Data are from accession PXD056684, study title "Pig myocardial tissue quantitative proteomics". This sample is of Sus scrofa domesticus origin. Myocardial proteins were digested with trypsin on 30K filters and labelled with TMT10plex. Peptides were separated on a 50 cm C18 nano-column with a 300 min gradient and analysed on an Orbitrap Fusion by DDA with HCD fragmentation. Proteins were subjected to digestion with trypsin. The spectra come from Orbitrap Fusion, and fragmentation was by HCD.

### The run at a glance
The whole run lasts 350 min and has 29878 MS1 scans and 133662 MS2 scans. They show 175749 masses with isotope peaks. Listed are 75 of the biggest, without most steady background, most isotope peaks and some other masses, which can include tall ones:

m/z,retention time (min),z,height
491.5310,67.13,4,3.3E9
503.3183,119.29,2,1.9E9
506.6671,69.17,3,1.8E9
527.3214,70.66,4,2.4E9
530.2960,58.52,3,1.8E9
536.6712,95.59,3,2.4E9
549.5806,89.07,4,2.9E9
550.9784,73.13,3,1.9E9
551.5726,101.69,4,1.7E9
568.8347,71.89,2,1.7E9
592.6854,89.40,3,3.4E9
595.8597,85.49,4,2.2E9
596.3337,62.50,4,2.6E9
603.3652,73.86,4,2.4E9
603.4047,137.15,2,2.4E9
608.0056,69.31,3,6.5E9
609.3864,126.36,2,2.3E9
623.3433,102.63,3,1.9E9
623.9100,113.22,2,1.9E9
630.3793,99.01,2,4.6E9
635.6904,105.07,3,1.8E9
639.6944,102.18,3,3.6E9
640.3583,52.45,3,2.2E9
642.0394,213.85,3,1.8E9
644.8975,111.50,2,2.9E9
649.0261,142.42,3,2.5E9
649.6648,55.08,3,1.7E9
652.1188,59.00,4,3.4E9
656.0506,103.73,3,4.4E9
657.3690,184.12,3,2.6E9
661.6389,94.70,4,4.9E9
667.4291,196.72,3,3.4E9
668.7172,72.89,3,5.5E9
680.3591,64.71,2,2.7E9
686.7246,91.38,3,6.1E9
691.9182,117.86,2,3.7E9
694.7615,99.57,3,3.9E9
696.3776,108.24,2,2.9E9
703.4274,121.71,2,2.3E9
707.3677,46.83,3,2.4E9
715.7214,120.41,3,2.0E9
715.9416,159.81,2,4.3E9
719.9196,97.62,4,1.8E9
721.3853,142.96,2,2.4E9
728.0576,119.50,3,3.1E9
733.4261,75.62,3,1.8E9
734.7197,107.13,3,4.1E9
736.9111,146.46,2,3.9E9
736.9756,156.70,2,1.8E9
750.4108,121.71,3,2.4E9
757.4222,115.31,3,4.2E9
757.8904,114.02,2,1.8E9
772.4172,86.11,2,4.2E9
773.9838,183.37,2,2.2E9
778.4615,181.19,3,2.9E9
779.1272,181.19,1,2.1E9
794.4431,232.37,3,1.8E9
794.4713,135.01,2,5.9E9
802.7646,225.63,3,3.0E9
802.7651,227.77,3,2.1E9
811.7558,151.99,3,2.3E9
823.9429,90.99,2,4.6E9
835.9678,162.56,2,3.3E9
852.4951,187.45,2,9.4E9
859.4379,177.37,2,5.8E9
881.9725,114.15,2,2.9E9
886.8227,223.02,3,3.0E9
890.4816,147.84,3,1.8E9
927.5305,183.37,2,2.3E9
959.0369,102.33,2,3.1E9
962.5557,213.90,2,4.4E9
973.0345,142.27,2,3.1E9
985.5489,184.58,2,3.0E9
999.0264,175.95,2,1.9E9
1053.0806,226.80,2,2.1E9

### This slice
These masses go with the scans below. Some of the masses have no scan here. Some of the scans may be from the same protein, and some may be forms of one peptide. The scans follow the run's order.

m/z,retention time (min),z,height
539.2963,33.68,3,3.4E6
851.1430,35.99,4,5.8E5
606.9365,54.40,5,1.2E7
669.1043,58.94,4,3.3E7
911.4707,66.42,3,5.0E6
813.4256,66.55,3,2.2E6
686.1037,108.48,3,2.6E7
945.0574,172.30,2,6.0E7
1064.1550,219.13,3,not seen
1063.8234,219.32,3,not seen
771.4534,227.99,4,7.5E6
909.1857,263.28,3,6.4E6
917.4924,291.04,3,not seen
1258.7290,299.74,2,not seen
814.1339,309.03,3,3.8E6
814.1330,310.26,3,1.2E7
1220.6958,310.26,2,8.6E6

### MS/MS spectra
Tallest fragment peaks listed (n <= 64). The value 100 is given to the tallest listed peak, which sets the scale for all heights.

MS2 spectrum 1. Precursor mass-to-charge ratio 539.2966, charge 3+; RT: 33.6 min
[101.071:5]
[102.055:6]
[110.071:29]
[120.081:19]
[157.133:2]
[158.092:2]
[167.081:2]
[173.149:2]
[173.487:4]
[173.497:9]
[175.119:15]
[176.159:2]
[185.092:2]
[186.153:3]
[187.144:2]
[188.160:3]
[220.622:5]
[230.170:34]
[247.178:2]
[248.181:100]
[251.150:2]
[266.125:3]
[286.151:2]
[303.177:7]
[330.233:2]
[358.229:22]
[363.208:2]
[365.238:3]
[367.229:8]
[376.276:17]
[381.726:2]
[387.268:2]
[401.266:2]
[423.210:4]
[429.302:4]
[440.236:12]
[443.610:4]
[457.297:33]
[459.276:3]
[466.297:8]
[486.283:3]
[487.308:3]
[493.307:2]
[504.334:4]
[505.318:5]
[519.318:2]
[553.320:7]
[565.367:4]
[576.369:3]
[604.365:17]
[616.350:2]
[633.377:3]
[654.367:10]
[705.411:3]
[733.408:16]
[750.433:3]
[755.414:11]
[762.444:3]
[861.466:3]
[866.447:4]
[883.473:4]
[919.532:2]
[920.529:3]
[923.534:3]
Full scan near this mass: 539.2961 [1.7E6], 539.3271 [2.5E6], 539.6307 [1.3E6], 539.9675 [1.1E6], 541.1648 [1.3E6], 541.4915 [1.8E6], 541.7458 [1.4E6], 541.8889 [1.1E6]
Marked peaks: y1 +R (175.119), y2 +Q (303.177), y3 +H (440.236), y3(2+) (220.622), y4 +I (553.320), y5 +T (654.367), y6 +T (755.414), y7 +Q (883.473), b1 +(tmt)-Q (358.229), b2 +V (457.297), b3 +F (604.365), b4 +E (733.408), b5 +Q (861.466), y1-NH3 (158.092), y2-NH3 (286.151), y3-NH3 (423.210), y7-NH3 (866.447), a1 (330.233), a2 (429.302), a3 (576.369), a4 (705.411), int. IH (251.150), int. HQ (266.125), imm(Q) (101.071), imm(E) (102.055), imm(H) (110.071), imm(F) (120.081), tag ion (230.170)
Call: (tmt)-QVFEQTTIHQR (confidence 99%)

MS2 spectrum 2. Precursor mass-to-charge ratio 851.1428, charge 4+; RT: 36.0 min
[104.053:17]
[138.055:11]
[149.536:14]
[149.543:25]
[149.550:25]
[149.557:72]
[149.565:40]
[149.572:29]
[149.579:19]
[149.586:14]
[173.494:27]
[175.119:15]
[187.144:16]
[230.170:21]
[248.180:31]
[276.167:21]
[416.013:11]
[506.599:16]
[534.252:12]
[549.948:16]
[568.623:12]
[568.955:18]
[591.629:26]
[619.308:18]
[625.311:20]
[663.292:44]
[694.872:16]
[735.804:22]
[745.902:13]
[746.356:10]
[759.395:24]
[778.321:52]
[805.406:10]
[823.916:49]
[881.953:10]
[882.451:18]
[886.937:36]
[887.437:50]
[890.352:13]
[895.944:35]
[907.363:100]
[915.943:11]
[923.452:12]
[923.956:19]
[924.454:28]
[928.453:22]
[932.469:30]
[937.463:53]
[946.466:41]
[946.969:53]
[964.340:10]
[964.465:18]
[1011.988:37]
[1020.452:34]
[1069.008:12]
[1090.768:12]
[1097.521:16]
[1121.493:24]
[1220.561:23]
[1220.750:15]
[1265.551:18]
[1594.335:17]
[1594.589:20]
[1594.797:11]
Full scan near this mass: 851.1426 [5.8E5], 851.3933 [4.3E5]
Marked peaks: y1 +R (175.119), y2 +T (276.167), y4 +EE (534.252), y5 +E (663.292), y6 +D (778.321), y7 +E (907.363), y8 +I (1020.452), y9 +T (1121.493), y11 +GS (1265.551), b7(2+) (694.872), b8(2+) +E (759.395), b8(3+) (506.599), b9(2+) +E (823.916), b10(3+) +G (568.623), b11(2+) +S (895.944), b12(2+) +T (946.466), b13(2+) +M (1011.988), b14(2+) +N (1069.008), b15(2+) +G (1097.521), b11-H2O(2+) (886.937), b11-NH3(2+) (887.437), b12-H2O(2+) (937.463), imm(M) (104.053), tag ion (230.170), b10(3+) iso1 (568.955), b12(2+) iso1 (946.969)
Call: (tmt)-K(tmt)REEEEEEEGSTMNGSTIEDEEETR (confidence 99%)

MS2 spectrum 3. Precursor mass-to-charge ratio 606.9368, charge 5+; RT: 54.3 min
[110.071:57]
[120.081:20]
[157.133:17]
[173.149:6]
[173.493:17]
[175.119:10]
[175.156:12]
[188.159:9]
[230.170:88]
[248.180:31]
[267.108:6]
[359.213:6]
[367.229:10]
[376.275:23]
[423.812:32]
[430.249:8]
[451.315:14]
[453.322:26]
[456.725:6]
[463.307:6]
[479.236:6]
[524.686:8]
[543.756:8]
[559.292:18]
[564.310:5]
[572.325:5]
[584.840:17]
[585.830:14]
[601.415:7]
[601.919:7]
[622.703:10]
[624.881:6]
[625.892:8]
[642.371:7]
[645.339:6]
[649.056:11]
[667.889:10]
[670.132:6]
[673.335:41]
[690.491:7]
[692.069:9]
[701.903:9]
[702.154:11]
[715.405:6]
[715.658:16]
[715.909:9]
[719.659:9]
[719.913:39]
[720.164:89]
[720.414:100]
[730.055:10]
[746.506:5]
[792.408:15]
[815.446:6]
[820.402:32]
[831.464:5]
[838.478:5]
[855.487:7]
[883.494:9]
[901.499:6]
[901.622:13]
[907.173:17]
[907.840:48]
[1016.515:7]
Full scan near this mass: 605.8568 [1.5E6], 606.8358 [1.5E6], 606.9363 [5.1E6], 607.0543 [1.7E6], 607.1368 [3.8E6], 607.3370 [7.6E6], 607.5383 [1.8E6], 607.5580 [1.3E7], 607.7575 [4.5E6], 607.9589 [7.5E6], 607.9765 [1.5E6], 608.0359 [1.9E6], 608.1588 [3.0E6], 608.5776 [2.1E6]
Marked peaks: y1 +K(tmt) (376.275), y4 +PAK(tmt) (901.622), y4(2+) (451.315), y6(3+) +VK(tmt) (453.322), y8(3+) +VD (524.686), y11(3+) +EED (649.056), y12(3+) +E (692.069), b1 +(tmt)-E (359.213), b2 +A (430.249), b3 +E (559.292), b4 +N (673.335), b5 +F (820.402), b6(2+) +H (479.236), b7(2+) +E (543.756), a4 (645.339), a5 (792.408), imm(H) (110.071), imm(F) (120.081), tag ion (230.170)
Call: (tmt)-EAENFHEEEDVDVK(tmt)PAK(tmt)K(tmt) (confidence 99%)

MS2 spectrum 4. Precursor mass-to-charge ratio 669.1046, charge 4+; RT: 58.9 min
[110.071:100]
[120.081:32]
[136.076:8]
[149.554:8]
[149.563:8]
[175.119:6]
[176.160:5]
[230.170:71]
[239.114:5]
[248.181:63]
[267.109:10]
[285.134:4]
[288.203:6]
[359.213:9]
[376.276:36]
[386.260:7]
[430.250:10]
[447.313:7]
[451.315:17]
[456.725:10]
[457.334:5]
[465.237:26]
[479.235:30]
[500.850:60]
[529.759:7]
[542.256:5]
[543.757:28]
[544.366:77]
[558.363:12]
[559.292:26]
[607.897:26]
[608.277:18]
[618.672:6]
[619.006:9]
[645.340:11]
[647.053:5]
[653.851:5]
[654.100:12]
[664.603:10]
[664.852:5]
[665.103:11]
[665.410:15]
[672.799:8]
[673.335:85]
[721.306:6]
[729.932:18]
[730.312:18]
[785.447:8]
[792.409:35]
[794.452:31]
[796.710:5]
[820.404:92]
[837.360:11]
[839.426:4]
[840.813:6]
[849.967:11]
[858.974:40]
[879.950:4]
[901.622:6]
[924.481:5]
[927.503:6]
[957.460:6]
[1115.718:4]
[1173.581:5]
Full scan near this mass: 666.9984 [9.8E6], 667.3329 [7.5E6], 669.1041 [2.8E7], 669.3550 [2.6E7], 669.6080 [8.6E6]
Against scan 3, this peptide measures about 357.26 Da lighter. Recurring here: scan 3's b1, b2, b3, b4, b5, b6(2+), b7(2+) and y1. Shifted by that mass: scan 3's y4 to 544.366 (y3 here).
Marked peaks: y1 +K(tmt) (376.276), y2 +A (447.313), y3 +P (544.366), y4 +K(tmt) (901.622), y4(2+) (451.315), y5(2+) +V (500.850), y6 +D (1115.718), y6(2+) (558.363), y7(2+) +V (607.897), y8(2+) +D (665.410), y9(2+) +E (729.932), y10(2+) +E (794.452), y11(2+) +E (858.974), y12(2+) +H (927.503), y12(3+) (618.672), b1 +(tmt)-E (359.213), b2 +A (430.250), b3 +E (559.292), b4 +N (673.335), b5 +F (820.404), b6 +H (957.460), b6(2+) (479.235), b7(2+) +E (543.757), b8(2+) +E (608.277), b9(2+) +E (672.799), b10(2+) +D (730.312), b12(2+) +VD (837.360), y10-H2O(2+) (785.447), y11-H2O(2+) (849.967), b10-H2O(2+) (721.306), a4 (645.340), a5 (792.409), precursor-H2O(4+) (664.603), precursor-NH3(4+) (664.852), int. HE-CO (239.114), int. HE (267.109), int. FH (285.134), int. VK(tmt) (457.334), imm(H) (110.071), imm(F) (120.081), tag ion (230.170), y12(3+) iso1 (619.006), precursor-NH3(4+) iso1 (665.103)
Call: (tmt)-EAENFHEEEDVDVK(tmt)PAK(tmt) (confidence 99%)

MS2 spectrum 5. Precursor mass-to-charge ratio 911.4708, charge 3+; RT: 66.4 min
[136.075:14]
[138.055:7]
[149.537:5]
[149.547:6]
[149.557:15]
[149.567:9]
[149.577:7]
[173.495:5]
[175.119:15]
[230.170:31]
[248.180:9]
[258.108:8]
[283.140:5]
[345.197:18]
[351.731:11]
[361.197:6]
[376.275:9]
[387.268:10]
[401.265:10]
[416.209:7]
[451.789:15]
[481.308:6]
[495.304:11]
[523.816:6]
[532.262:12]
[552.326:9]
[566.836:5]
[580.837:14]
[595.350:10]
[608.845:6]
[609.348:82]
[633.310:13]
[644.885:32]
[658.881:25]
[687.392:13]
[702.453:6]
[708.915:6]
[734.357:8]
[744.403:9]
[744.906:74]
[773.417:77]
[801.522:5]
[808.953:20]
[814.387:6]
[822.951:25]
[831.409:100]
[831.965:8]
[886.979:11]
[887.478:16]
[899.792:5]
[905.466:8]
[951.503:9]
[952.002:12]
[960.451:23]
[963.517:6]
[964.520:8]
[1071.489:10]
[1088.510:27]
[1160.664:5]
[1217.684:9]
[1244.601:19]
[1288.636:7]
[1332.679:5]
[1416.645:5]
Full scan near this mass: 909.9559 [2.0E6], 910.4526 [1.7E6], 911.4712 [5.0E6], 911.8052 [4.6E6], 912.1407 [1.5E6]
Marked peaks: y1 +R (175.119), y2 +W (361.197), y4 +GN (532.262), y5 +T (633.310), y6 +T (734.357), y7 +P (831.409), y7(2+) (416.209), y8 +E (960.451), y9 +Q (1088.510), y11 +GV (1244.601), y13 +GD (1416.645), b1 +(tmt)-D (345.197), b2 +K(tmt) (702.453), b2(2+) (351.731), b3 +V (801.522), b3(2+) (401.265), b4(2+) +T (451.789), b5(2+) +S (495.304), b6(2+) +G (523.816), b7(2+) +G (552.326), b8 +G (1160.664), b8(2+) (580.837), b9 +G (1217.684), b9(2+) (609.348), b10(2+) +V (658.881), b11(2+) +G (687.392), b12(2+) +D (744.906), b13(2+) +G (773.417), b14(2+) +V (822.951), b15(2+) +Q (886.979), b16(2+) +E (951.503), y7-NH3 (814.387), y9-NH3 (1071.489), precursor-H2O(3+) (905.466), int. QE (258.108), tag ion (230.170), b15(2+) iso1 (887.478), b16(2+) iso1 (952.002)
Call: (tmt)-DK(tmt)VTSGGGGVGDGVQEPTTGNWR (confidence 99%)

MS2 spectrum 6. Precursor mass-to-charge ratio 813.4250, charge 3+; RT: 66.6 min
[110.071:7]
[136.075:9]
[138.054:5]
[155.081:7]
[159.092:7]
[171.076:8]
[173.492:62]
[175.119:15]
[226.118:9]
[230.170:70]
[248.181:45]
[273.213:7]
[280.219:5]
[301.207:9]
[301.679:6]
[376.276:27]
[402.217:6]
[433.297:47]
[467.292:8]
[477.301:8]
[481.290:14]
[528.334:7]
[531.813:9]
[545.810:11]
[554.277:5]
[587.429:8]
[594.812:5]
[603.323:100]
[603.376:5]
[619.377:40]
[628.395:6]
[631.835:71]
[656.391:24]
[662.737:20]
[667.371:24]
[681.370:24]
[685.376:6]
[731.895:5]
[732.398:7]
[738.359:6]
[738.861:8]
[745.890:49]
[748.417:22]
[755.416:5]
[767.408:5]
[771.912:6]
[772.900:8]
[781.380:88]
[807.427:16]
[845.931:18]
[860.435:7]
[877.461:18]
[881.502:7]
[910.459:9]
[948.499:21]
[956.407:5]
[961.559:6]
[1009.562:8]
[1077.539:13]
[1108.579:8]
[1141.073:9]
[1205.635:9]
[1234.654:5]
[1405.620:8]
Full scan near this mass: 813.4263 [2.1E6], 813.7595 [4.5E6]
Marked peaks: y1 +K(tmt) (376.276), y2 +G (433.297), y3 +W (619.377), y4 +E (748.417), y5 +E (877.461), y6 +A (948.499), y7 +E (1077.539), b1 +(tmt)-K(tmt) (587.429), b5(2+) (481.290), b6(2+) +E (545.810), b7 +N(deam) (1205.635), b7(2+) (603.323), b8(2+) +G (631.835), b9(2+) +V (681.370), b10(2+) +E (745.890), b12(2+) +AE (845.931), b13(2+) +E (910.459), y3-NH3(2+) (301.679), y5-NH3 (860.435), b7-NH3(2+) (594.812), b11-NH3(2+) (772.900), precursor-H2O(3+) (807.427), imm(W) (159.092), tag ion (230.170)
Call: (tmt)-K(tmt)TSGEEN(deam)GVEAEEWGK(tmt) (confidence 99%)

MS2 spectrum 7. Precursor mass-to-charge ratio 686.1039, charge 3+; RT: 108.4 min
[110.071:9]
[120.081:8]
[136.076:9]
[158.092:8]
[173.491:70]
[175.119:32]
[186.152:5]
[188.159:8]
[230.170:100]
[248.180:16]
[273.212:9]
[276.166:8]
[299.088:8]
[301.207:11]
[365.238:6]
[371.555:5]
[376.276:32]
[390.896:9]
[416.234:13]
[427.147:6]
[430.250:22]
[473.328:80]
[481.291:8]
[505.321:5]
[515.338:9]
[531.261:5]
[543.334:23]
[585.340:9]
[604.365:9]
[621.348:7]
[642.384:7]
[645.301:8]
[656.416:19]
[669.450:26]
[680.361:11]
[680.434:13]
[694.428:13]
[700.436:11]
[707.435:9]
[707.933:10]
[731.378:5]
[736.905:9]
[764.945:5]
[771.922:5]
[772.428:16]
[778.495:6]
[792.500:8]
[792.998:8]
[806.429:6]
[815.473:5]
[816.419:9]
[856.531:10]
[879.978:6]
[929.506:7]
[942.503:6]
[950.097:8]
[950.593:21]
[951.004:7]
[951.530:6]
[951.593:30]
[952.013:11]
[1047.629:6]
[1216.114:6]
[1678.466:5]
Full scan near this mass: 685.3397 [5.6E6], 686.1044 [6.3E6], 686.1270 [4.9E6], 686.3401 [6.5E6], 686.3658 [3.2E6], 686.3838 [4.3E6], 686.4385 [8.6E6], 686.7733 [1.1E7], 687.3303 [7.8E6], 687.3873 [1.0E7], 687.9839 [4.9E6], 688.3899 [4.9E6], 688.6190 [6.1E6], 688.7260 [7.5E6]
Marked peaks: y1 +K(tmt) (376.276), y2 +P (473.328), y4 +PV (669.450), b1 +(tmt)-A (301.207), b2 +E (430.250), b3 +I (543.334), b4 +L (656.416), b6 +LS (856.531), b9(2+) +SSK(tmt) (694.428), a1 (273.212), a3 (515.338), precursor-NH3(3+) (680.434), tag ion (230.170)
Call: (tmt)-AEILLSSSK(tmt)PVPK(tmt) (confidence 99%)

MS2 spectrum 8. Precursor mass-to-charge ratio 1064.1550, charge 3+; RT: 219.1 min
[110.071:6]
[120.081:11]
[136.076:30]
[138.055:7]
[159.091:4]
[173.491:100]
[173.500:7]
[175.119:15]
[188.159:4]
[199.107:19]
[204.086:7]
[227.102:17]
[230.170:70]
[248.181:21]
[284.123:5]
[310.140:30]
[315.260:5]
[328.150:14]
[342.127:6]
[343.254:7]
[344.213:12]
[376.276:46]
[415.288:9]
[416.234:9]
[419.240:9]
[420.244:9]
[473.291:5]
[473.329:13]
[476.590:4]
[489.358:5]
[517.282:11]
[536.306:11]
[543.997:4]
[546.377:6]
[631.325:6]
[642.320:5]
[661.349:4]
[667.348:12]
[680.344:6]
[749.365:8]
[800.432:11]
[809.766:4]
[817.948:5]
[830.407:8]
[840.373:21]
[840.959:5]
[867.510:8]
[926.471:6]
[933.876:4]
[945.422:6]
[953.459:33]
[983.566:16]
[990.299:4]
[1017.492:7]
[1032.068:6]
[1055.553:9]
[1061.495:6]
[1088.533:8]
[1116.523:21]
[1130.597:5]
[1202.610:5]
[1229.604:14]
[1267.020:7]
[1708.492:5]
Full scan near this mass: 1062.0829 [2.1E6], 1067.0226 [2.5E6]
Marked peaks: y1 +K(tmt) (376.276), y2 +C(cam) (536.306), y3 +M (667.348), y4 +Y (830.407), b2 +(tmt)-GE (416.234), b3 +T (517.282), b4 +Y (680.344), b5 +C(cam) (840.373), b6 +L (953.459), b7 +Y (1116.523), b8 +L (1229.604), a7 (1088.533), int. PET-H2O (310.140), int. PET (328.150), int. PED (342.127), imm(F) (120.081), imm(Y) (136.076), tag ion (230.170)
Call: (tmt)-GETYC(cam)LYLPETFPEDEGEYMC(cam)K(tmt) picked at isotope +1 (confidence 99%)

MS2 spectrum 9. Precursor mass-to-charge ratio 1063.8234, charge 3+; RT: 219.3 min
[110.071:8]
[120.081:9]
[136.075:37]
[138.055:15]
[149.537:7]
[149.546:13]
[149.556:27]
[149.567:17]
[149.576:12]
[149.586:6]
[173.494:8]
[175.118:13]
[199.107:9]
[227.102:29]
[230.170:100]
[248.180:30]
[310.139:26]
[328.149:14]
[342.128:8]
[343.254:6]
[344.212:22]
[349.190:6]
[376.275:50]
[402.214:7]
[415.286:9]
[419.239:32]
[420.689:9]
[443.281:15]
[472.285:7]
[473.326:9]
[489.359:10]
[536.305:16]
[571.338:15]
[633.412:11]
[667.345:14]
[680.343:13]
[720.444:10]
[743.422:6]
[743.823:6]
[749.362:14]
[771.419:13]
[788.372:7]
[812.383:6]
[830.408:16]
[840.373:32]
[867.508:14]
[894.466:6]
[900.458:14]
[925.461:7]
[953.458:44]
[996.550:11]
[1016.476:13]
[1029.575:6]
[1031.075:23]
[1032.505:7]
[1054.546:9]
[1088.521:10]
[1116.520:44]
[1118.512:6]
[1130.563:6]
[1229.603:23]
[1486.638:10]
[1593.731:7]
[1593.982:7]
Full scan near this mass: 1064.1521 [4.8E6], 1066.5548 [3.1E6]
Marked peaks: y1 +K(tmt) (376.275), y2 +C(cam) (536.305), y3 +M (667.345), y4 +Y (830.408), y6 +GE (1016.476), y10 (1486.638), y10(2+) (743.823), b4 (680.343), b5 +C(cam) (840.373), b6 +L (953.458), b7 +Y (1116.520), b8 +L (1229.603), a5 (812.383), a6 (925.461), a7 (1088.521), int. PET-H2O (310.139), int. PET (328.149), int. PED (342.128), imm(F) (120.081), imm(Y) (136.075), tag ion (230.170)
Call: (tmt)-GETYC(cam)LYLPETFPEDEGEYMC(cam)K(tmt) (confidence 99%)

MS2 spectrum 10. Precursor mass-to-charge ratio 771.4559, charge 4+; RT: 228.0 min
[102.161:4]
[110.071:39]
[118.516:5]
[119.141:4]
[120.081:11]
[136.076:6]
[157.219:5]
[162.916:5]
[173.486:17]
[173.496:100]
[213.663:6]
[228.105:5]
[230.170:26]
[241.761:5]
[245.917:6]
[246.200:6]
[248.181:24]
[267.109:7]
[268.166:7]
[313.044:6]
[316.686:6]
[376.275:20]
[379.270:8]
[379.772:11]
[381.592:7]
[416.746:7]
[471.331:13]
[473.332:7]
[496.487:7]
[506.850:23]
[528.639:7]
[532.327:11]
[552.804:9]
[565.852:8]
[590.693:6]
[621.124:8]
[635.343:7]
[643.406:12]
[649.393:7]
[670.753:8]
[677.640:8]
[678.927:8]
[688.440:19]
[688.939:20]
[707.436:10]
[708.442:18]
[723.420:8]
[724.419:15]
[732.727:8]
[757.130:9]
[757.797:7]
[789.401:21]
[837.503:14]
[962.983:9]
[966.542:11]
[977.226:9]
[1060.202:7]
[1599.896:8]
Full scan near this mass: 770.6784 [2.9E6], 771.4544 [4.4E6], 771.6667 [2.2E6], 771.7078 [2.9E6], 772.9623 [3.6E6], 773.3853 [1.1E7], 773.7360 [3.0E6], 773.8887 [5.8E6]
Marked peaks: y1 +K(tmt) (376.275), y5 (724.419), y6 +I (837.503), y7 +E (966.542), b3(2+) +(tmt)-K(tmt)GL (379.270), b5(2+) +IA (471.331), b6(2+) +A (506.850), b8(2+) +IC(cam) (643.406), b9(2+) +A (678.927), b10(2+) +G (707.436), y4-H2O (649.393), imm(H) (110.071), imm(F) (120.081), tag ion (230.170)
Call: (tmt)-K(tmt)GLIAAIC(cam)AGPTALLAHEIGFGSK(tmt) (confidence 90%)

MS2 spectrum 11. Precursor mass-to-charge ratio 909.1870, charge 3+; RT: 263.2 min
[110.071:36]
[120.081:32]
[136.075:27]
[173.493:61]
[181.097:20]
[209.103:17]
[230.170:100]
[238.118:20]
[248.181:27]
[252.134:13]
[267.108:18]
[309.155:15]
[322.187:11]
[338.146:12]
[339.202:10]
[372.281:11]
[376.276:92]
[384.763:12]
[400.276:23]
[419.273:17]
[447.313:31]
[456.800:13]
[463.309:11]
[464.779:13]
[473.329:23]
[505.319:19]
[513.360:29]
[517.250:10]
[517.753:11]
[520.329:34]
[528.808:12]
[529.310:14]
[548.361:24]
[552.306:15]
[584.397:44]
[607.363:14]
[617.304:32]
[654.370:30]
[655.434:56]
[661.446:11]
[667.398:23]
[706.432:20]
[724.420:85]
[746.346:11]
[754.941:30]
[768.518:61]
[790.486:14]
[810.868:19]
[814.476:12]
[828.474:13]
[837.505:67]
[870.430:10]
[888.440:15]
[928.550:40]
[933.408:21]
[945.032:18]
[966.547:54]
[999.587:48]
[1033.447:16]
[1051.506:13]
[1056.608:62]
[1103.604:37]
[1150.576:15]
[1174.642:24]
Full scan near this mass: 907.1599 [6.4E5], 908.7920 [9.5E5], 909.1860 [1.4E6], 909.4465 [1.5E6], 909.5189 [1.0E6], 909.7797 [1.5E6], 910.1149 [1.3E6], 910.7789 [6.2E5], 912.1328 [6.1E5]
Against scan 10, this peptide measures about 357.26 Da lighter. The peaks in common include scan 10's y1, y5, y6 and y7.
Marked peaks: y1 +K(tmt) (376.276), y2 +S (463.309), y3 +G (520.329), y4 +F (667.398), y5 +G (724.420), y6 +I (837.505), y7 +E (966.547), y8 +H (1103.604), y8(2+) (552.306), y9 +A (1174.642), b2 +(tmt)-GL (400.276), b3 +I (513.360), b4 +A (584.397), b5 +A (655.434), b6 +I (768.518), b7 +C(cam) (928.550), b8 +A (999.587), b9 +G (1056.608), b17(2+) (945.032), a2 (372.281), int. AH (209.103), int. HE (267.108), int. LAH (322.187), int. AHE (338.146), imm(H) (110.071), imm(F) (120.081), tag ion (230.170)
Call: (tmt)-GLIAAIC(cam)AGPTALLAHEIGFGSK(tmt) (confidence 99%)

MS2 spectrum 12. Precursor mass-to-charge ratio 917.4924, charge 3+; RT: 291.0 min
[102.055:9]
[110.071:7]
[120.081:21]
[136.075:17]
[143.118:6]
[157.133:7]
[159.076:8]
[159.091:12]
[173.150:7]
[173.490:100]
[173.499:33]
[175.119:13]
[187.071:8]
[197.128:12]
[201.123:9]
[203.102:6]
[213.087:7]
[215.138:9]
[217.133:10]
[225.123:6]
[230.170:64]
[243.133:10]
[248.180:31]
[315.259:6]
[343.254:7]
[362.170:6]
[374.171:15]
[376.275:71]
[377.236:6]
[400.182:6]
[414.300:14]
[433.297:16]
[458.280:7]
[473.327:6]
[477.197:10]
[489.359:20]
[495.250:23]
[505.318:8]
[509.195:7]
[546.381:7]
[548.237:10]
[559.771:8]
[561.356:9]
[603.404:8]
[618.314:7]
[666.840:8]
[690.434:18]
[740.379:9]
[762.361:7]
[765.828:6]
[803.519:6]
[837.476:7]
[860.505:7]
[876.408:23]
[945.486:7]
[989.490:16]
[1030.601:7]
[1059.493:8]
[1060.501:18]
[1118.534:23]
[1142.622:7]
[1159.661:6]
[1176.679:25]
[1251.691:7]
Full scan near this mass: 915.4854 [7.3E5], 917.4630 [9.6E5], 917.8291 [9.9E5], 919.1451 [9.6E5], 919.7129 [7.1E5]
Marked peaks: y1 +K(tmt) (376.275), y2 +L (489.359), y3 +N (603.404), y4 +S (690.434), y5 +L (803.519), y8 +PFE (1176.679), b1 +(tmt)-L (343.254), b2 +D (458.280), b3 +C(cam) (618.314), b5 +SG (762.361), b6 +N (876.408), b7 +L (989.490), b8 +E (1118.534), y8-NH3 (1159.661), a1 (315.259), int. PFE (374.171), imm(E) (102.055), imm(F) (120.081), tag ion (230.170)
Call: (tmt)-LDC(cam)SGNLELTELPFELSNLK(tmt) (confidence 99%)

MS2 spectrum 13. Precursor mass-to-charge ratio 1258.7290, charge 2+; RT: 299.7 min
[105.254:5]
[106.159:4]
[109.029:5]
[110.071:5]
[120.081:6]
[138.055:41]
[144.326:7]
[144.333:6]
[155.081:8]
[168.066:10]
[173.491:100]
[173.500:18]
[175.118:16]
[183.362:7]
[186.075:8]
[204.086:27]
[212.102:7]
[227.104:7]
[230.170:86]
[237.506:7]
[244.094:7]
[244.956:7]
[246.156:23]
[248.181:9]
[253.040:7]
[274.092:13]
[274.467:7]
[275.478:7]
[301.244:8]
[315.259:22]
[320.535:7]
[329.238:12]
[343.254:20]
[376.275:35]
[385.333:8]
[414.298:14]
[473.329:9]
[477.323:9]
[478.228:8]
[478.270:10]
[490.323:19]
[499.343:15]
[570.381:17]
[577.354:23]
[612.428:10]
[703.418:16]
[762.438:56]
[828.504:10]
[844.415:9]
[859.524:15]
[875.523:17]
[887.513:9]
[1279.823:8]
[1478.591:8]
Marked peaks: y1 +K(tmt) (376.275), y2 +T (477.323), y5 +PGM (762.438), y6 +L (875.523), b1 +(tmt)-I (343.254), b2 +F (490.323), b3 +S (577.354), b6 +PNV (887.513), a1 (315.259), a6 (859.524), imm(F) (120.081), tag ion (230.170)
Call: (tmt)-IFSPNVVNLTLVDLPGMTK(tmt) (confidence 90%)

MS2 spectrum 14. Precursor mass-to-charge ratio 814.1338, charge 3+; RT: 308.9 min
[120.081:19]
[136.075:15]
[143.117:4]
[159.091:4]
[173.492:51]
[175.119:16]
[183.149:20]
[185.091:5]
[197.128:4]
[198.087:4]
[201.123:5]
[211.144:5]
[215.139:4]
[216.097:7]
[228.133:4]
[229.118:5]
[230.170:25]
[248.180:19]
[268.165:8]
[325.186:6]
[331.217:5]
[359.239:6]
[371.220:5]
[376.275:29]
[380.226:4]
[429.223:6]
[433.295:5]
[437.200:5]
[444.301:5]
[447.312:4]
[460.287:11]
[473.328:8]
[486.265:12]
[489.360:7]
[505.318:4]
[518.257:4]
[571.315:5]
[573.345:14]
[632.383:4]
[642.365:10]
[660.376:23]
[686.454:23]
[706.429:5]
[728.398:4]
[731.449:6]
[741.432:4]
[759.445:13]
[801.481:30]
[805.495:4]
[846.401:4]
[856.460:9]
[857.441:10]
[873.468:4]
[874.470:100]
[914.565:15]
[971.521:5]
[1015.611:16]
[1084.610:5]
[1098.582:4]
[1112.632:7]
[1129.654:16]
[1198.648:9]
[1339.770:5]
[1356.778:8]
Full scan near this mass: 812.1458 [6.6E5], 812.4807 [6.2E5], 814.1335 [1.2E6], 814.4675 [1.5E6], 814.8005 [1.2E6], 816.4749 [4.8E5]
Marked peaks: y1 +R (175.119), y3 +AI (359.239), y4 +T (460.287), y6 +IL (686.454), y7 +D (801.481), y8 +I (914.565), y9 +T (1015.611), y10 +N (1129.654), y13 +GGL (1356.778), b1 +(tmt)-T (331.217), b2 +L (444.301), b3 +E (573.345), b4 +S (660.376), b5 +V (759.445), b6 +D (874.470), b7 +P (971.521), b8 +L (1084.610), b10 +GG (1198.648), y10-NH3 (1112.632), b4-H2O (642.365), b5-H2O (741.432), b6-H2O (856.460), a4 (632.383), a5 (731.449), int. PL-CO (183.149), int. TI-H2O (197.128), int. NT-H2O (198.087), int. ID-CO (201.123), int. PL (211.144), int. TI (215.139), int. NT (216.097), int. LN (228.133), int. ID (229.118), int. PLG (268.165), int. PLGG (325.186), tag ion (230.170)
Call: (tmt)-TLESVDPLGGLNTIDILTAIR (confidence 99%)

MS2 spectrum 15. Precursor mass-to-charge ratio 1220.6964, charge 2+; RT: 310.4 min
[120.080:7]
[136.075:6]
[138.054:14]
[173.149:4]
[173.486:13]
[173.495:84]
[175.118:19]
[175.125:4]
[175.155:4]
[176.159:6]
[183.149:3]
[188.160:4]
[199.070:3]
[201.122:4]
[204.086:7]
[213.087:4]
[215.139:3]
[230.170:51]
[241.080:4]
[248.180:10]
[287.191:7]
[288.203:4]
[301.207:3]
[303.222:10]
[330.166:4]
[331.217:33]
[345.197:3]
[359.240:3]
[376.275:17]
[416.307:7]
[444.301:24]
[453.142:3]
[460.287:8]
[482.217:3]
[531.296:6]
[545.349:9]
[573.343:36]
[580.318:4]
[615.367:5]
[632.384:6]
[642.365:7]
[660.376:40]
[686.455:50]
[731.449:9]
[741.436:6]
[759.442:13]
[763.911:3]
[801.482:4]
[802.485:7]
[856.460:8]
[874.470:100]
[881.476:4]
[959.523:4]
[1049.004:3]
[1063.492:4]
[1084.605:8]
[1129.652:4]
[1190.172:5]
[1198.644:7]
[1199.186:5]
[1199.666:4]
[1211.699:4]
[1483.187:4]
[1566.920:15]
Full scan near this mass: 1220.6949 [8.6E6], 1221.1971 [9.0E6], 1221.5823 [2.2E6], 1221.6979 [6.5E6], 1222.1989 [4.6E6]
Same neutral mass as scan 14, in a different charge state, but 2 min later. Recurring here: scan 14's b8, b10, y1, y3, y4, y6, y7 and y10.
Marked peaks: y1 +R (175.118), y2 +I (288.203), y3 +A (359.240), y4 +T (460.287), y6 +IL (686.455), y7 +D (801.482), y10 +NTI (1129.652), y15 (1566.920), b1 +(tmt)-T (331.217), b2 +L (444.301), b3 +E (573.343), b4 +S (660.376), b5 +V (759.442), b6 +D (874.470), b8 +PL (1084.605), b10 +GG (1198.644), b4-H2O (642.365), b5-H2O (741.436), b6-H2O (856.460), a1 (303.222), a2 (416.307), a3 (545.349), a4 (632.384), a5 (731.449), precursor-H2O(2+) (1211.699), int. DP (213.087), int. TI (215.139), int. LES (330.166), tag ion (230.170)
Call: (tmt)-TLESVDPLGGLNTIDILTAIR (confidence 99%)

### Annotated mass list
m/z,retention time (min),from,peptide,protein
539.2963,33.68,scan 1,(tmt)-QVFEQTTIHQR,Solute carrier family 25 member 13 (A0A8D1GDJ9)
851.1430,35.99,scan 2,(tmt)-K(tmt)REEEEEEEGSTMNGSTIEDEEETR,NEXN
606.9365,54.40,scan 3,(tmt)-EAENFHEEEDVDVK(tmt)PAK(tmt)K(tmt),NEXN
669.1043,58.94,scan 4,(tmt)-EAENFHEEEDVDVK(tmt)PAK(tmt),NEXN
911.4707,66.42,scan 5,(tmt)-DK(tmt)VTSGGGGVGDGVQEPTTGNWR,Dynamin-1-like protein (A0A480YZG3)
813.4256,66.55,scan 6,(tmt)-K(tmt)TSGEEN(deam)GVEAEEWGK(tmt),Dynamin-1-like protein (A0A480YZG3)
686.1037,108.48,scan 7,(tmt)-AEILLSSSK(tmt)PVPK(tmt),NEXN
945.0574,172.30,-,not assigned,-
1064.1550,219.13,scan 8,(tmt)-GETYC(cam)LYLPETFPEDEGEYMC(cam)K(tmt) picked at isotope +1,NEXN
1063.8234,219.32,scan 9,(tmt)-GETYC(cam)LYLPETFPEDEGEYMC(cam)K(tmt),NEXN
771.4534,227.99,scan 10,(tmt)-K(tmt)GLIAAIC(cam)AGPTALLAHEIGFGSK(tmt),PARK7
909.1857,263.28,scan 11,(tmt)-GLIAAIC(cam)AGPTALLAHEIGFGSK(tmt),PARK7
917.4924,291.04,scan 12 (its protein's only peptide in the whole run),(tmt)-LDC(cam)SGNLELTELPFELSNLK(tmt),Leucine rich repeat containing 2 (A0A8D1STY8) (rests on one peptide)
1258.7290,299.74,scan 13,(tmt)-IFSPNVVNLTLVDLPGMTK(tmt),Dynamin-1-like protein (A0A480YZG3)
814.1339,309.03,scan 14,(tmt)-TLESVDPLGGLNTIDILTAIR,Dynamin-1-like protein (A0A480YZG3)
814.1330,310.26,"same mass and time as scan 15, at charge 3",(tmt)-TLESVDPLGGLNTIDILTAIR,Dynamin-1-like protein (A0A480YZG3)
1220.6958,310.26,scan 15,(tmt)-TLESVDPLGGLNTIDILTAIR,Dynamin-1-like protein (A0A480YZG3)

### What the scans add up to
- Scans 2, 3, 4, 7, 8 and 9: 5 peptides of Nexilin (NEXN, A0A4X1UPZ9). These scans cover residues 49-61, 525-542, 594-618 and 674-695 of its 716 residues.
- Scans 5, 6, 13, 14 and 15: 4 peptides of Dynamin-1-like protein (A0A480YZG3). These scans cover residues 77-92, 134-152, 377-397 and 531-553 of its 699 residues.
- Scans 10 and 11: 2 peptides of Parkinson disease protein 7 homolog (PARK7, Q0R678). These scans cover residues 99-122 of its 189 residues.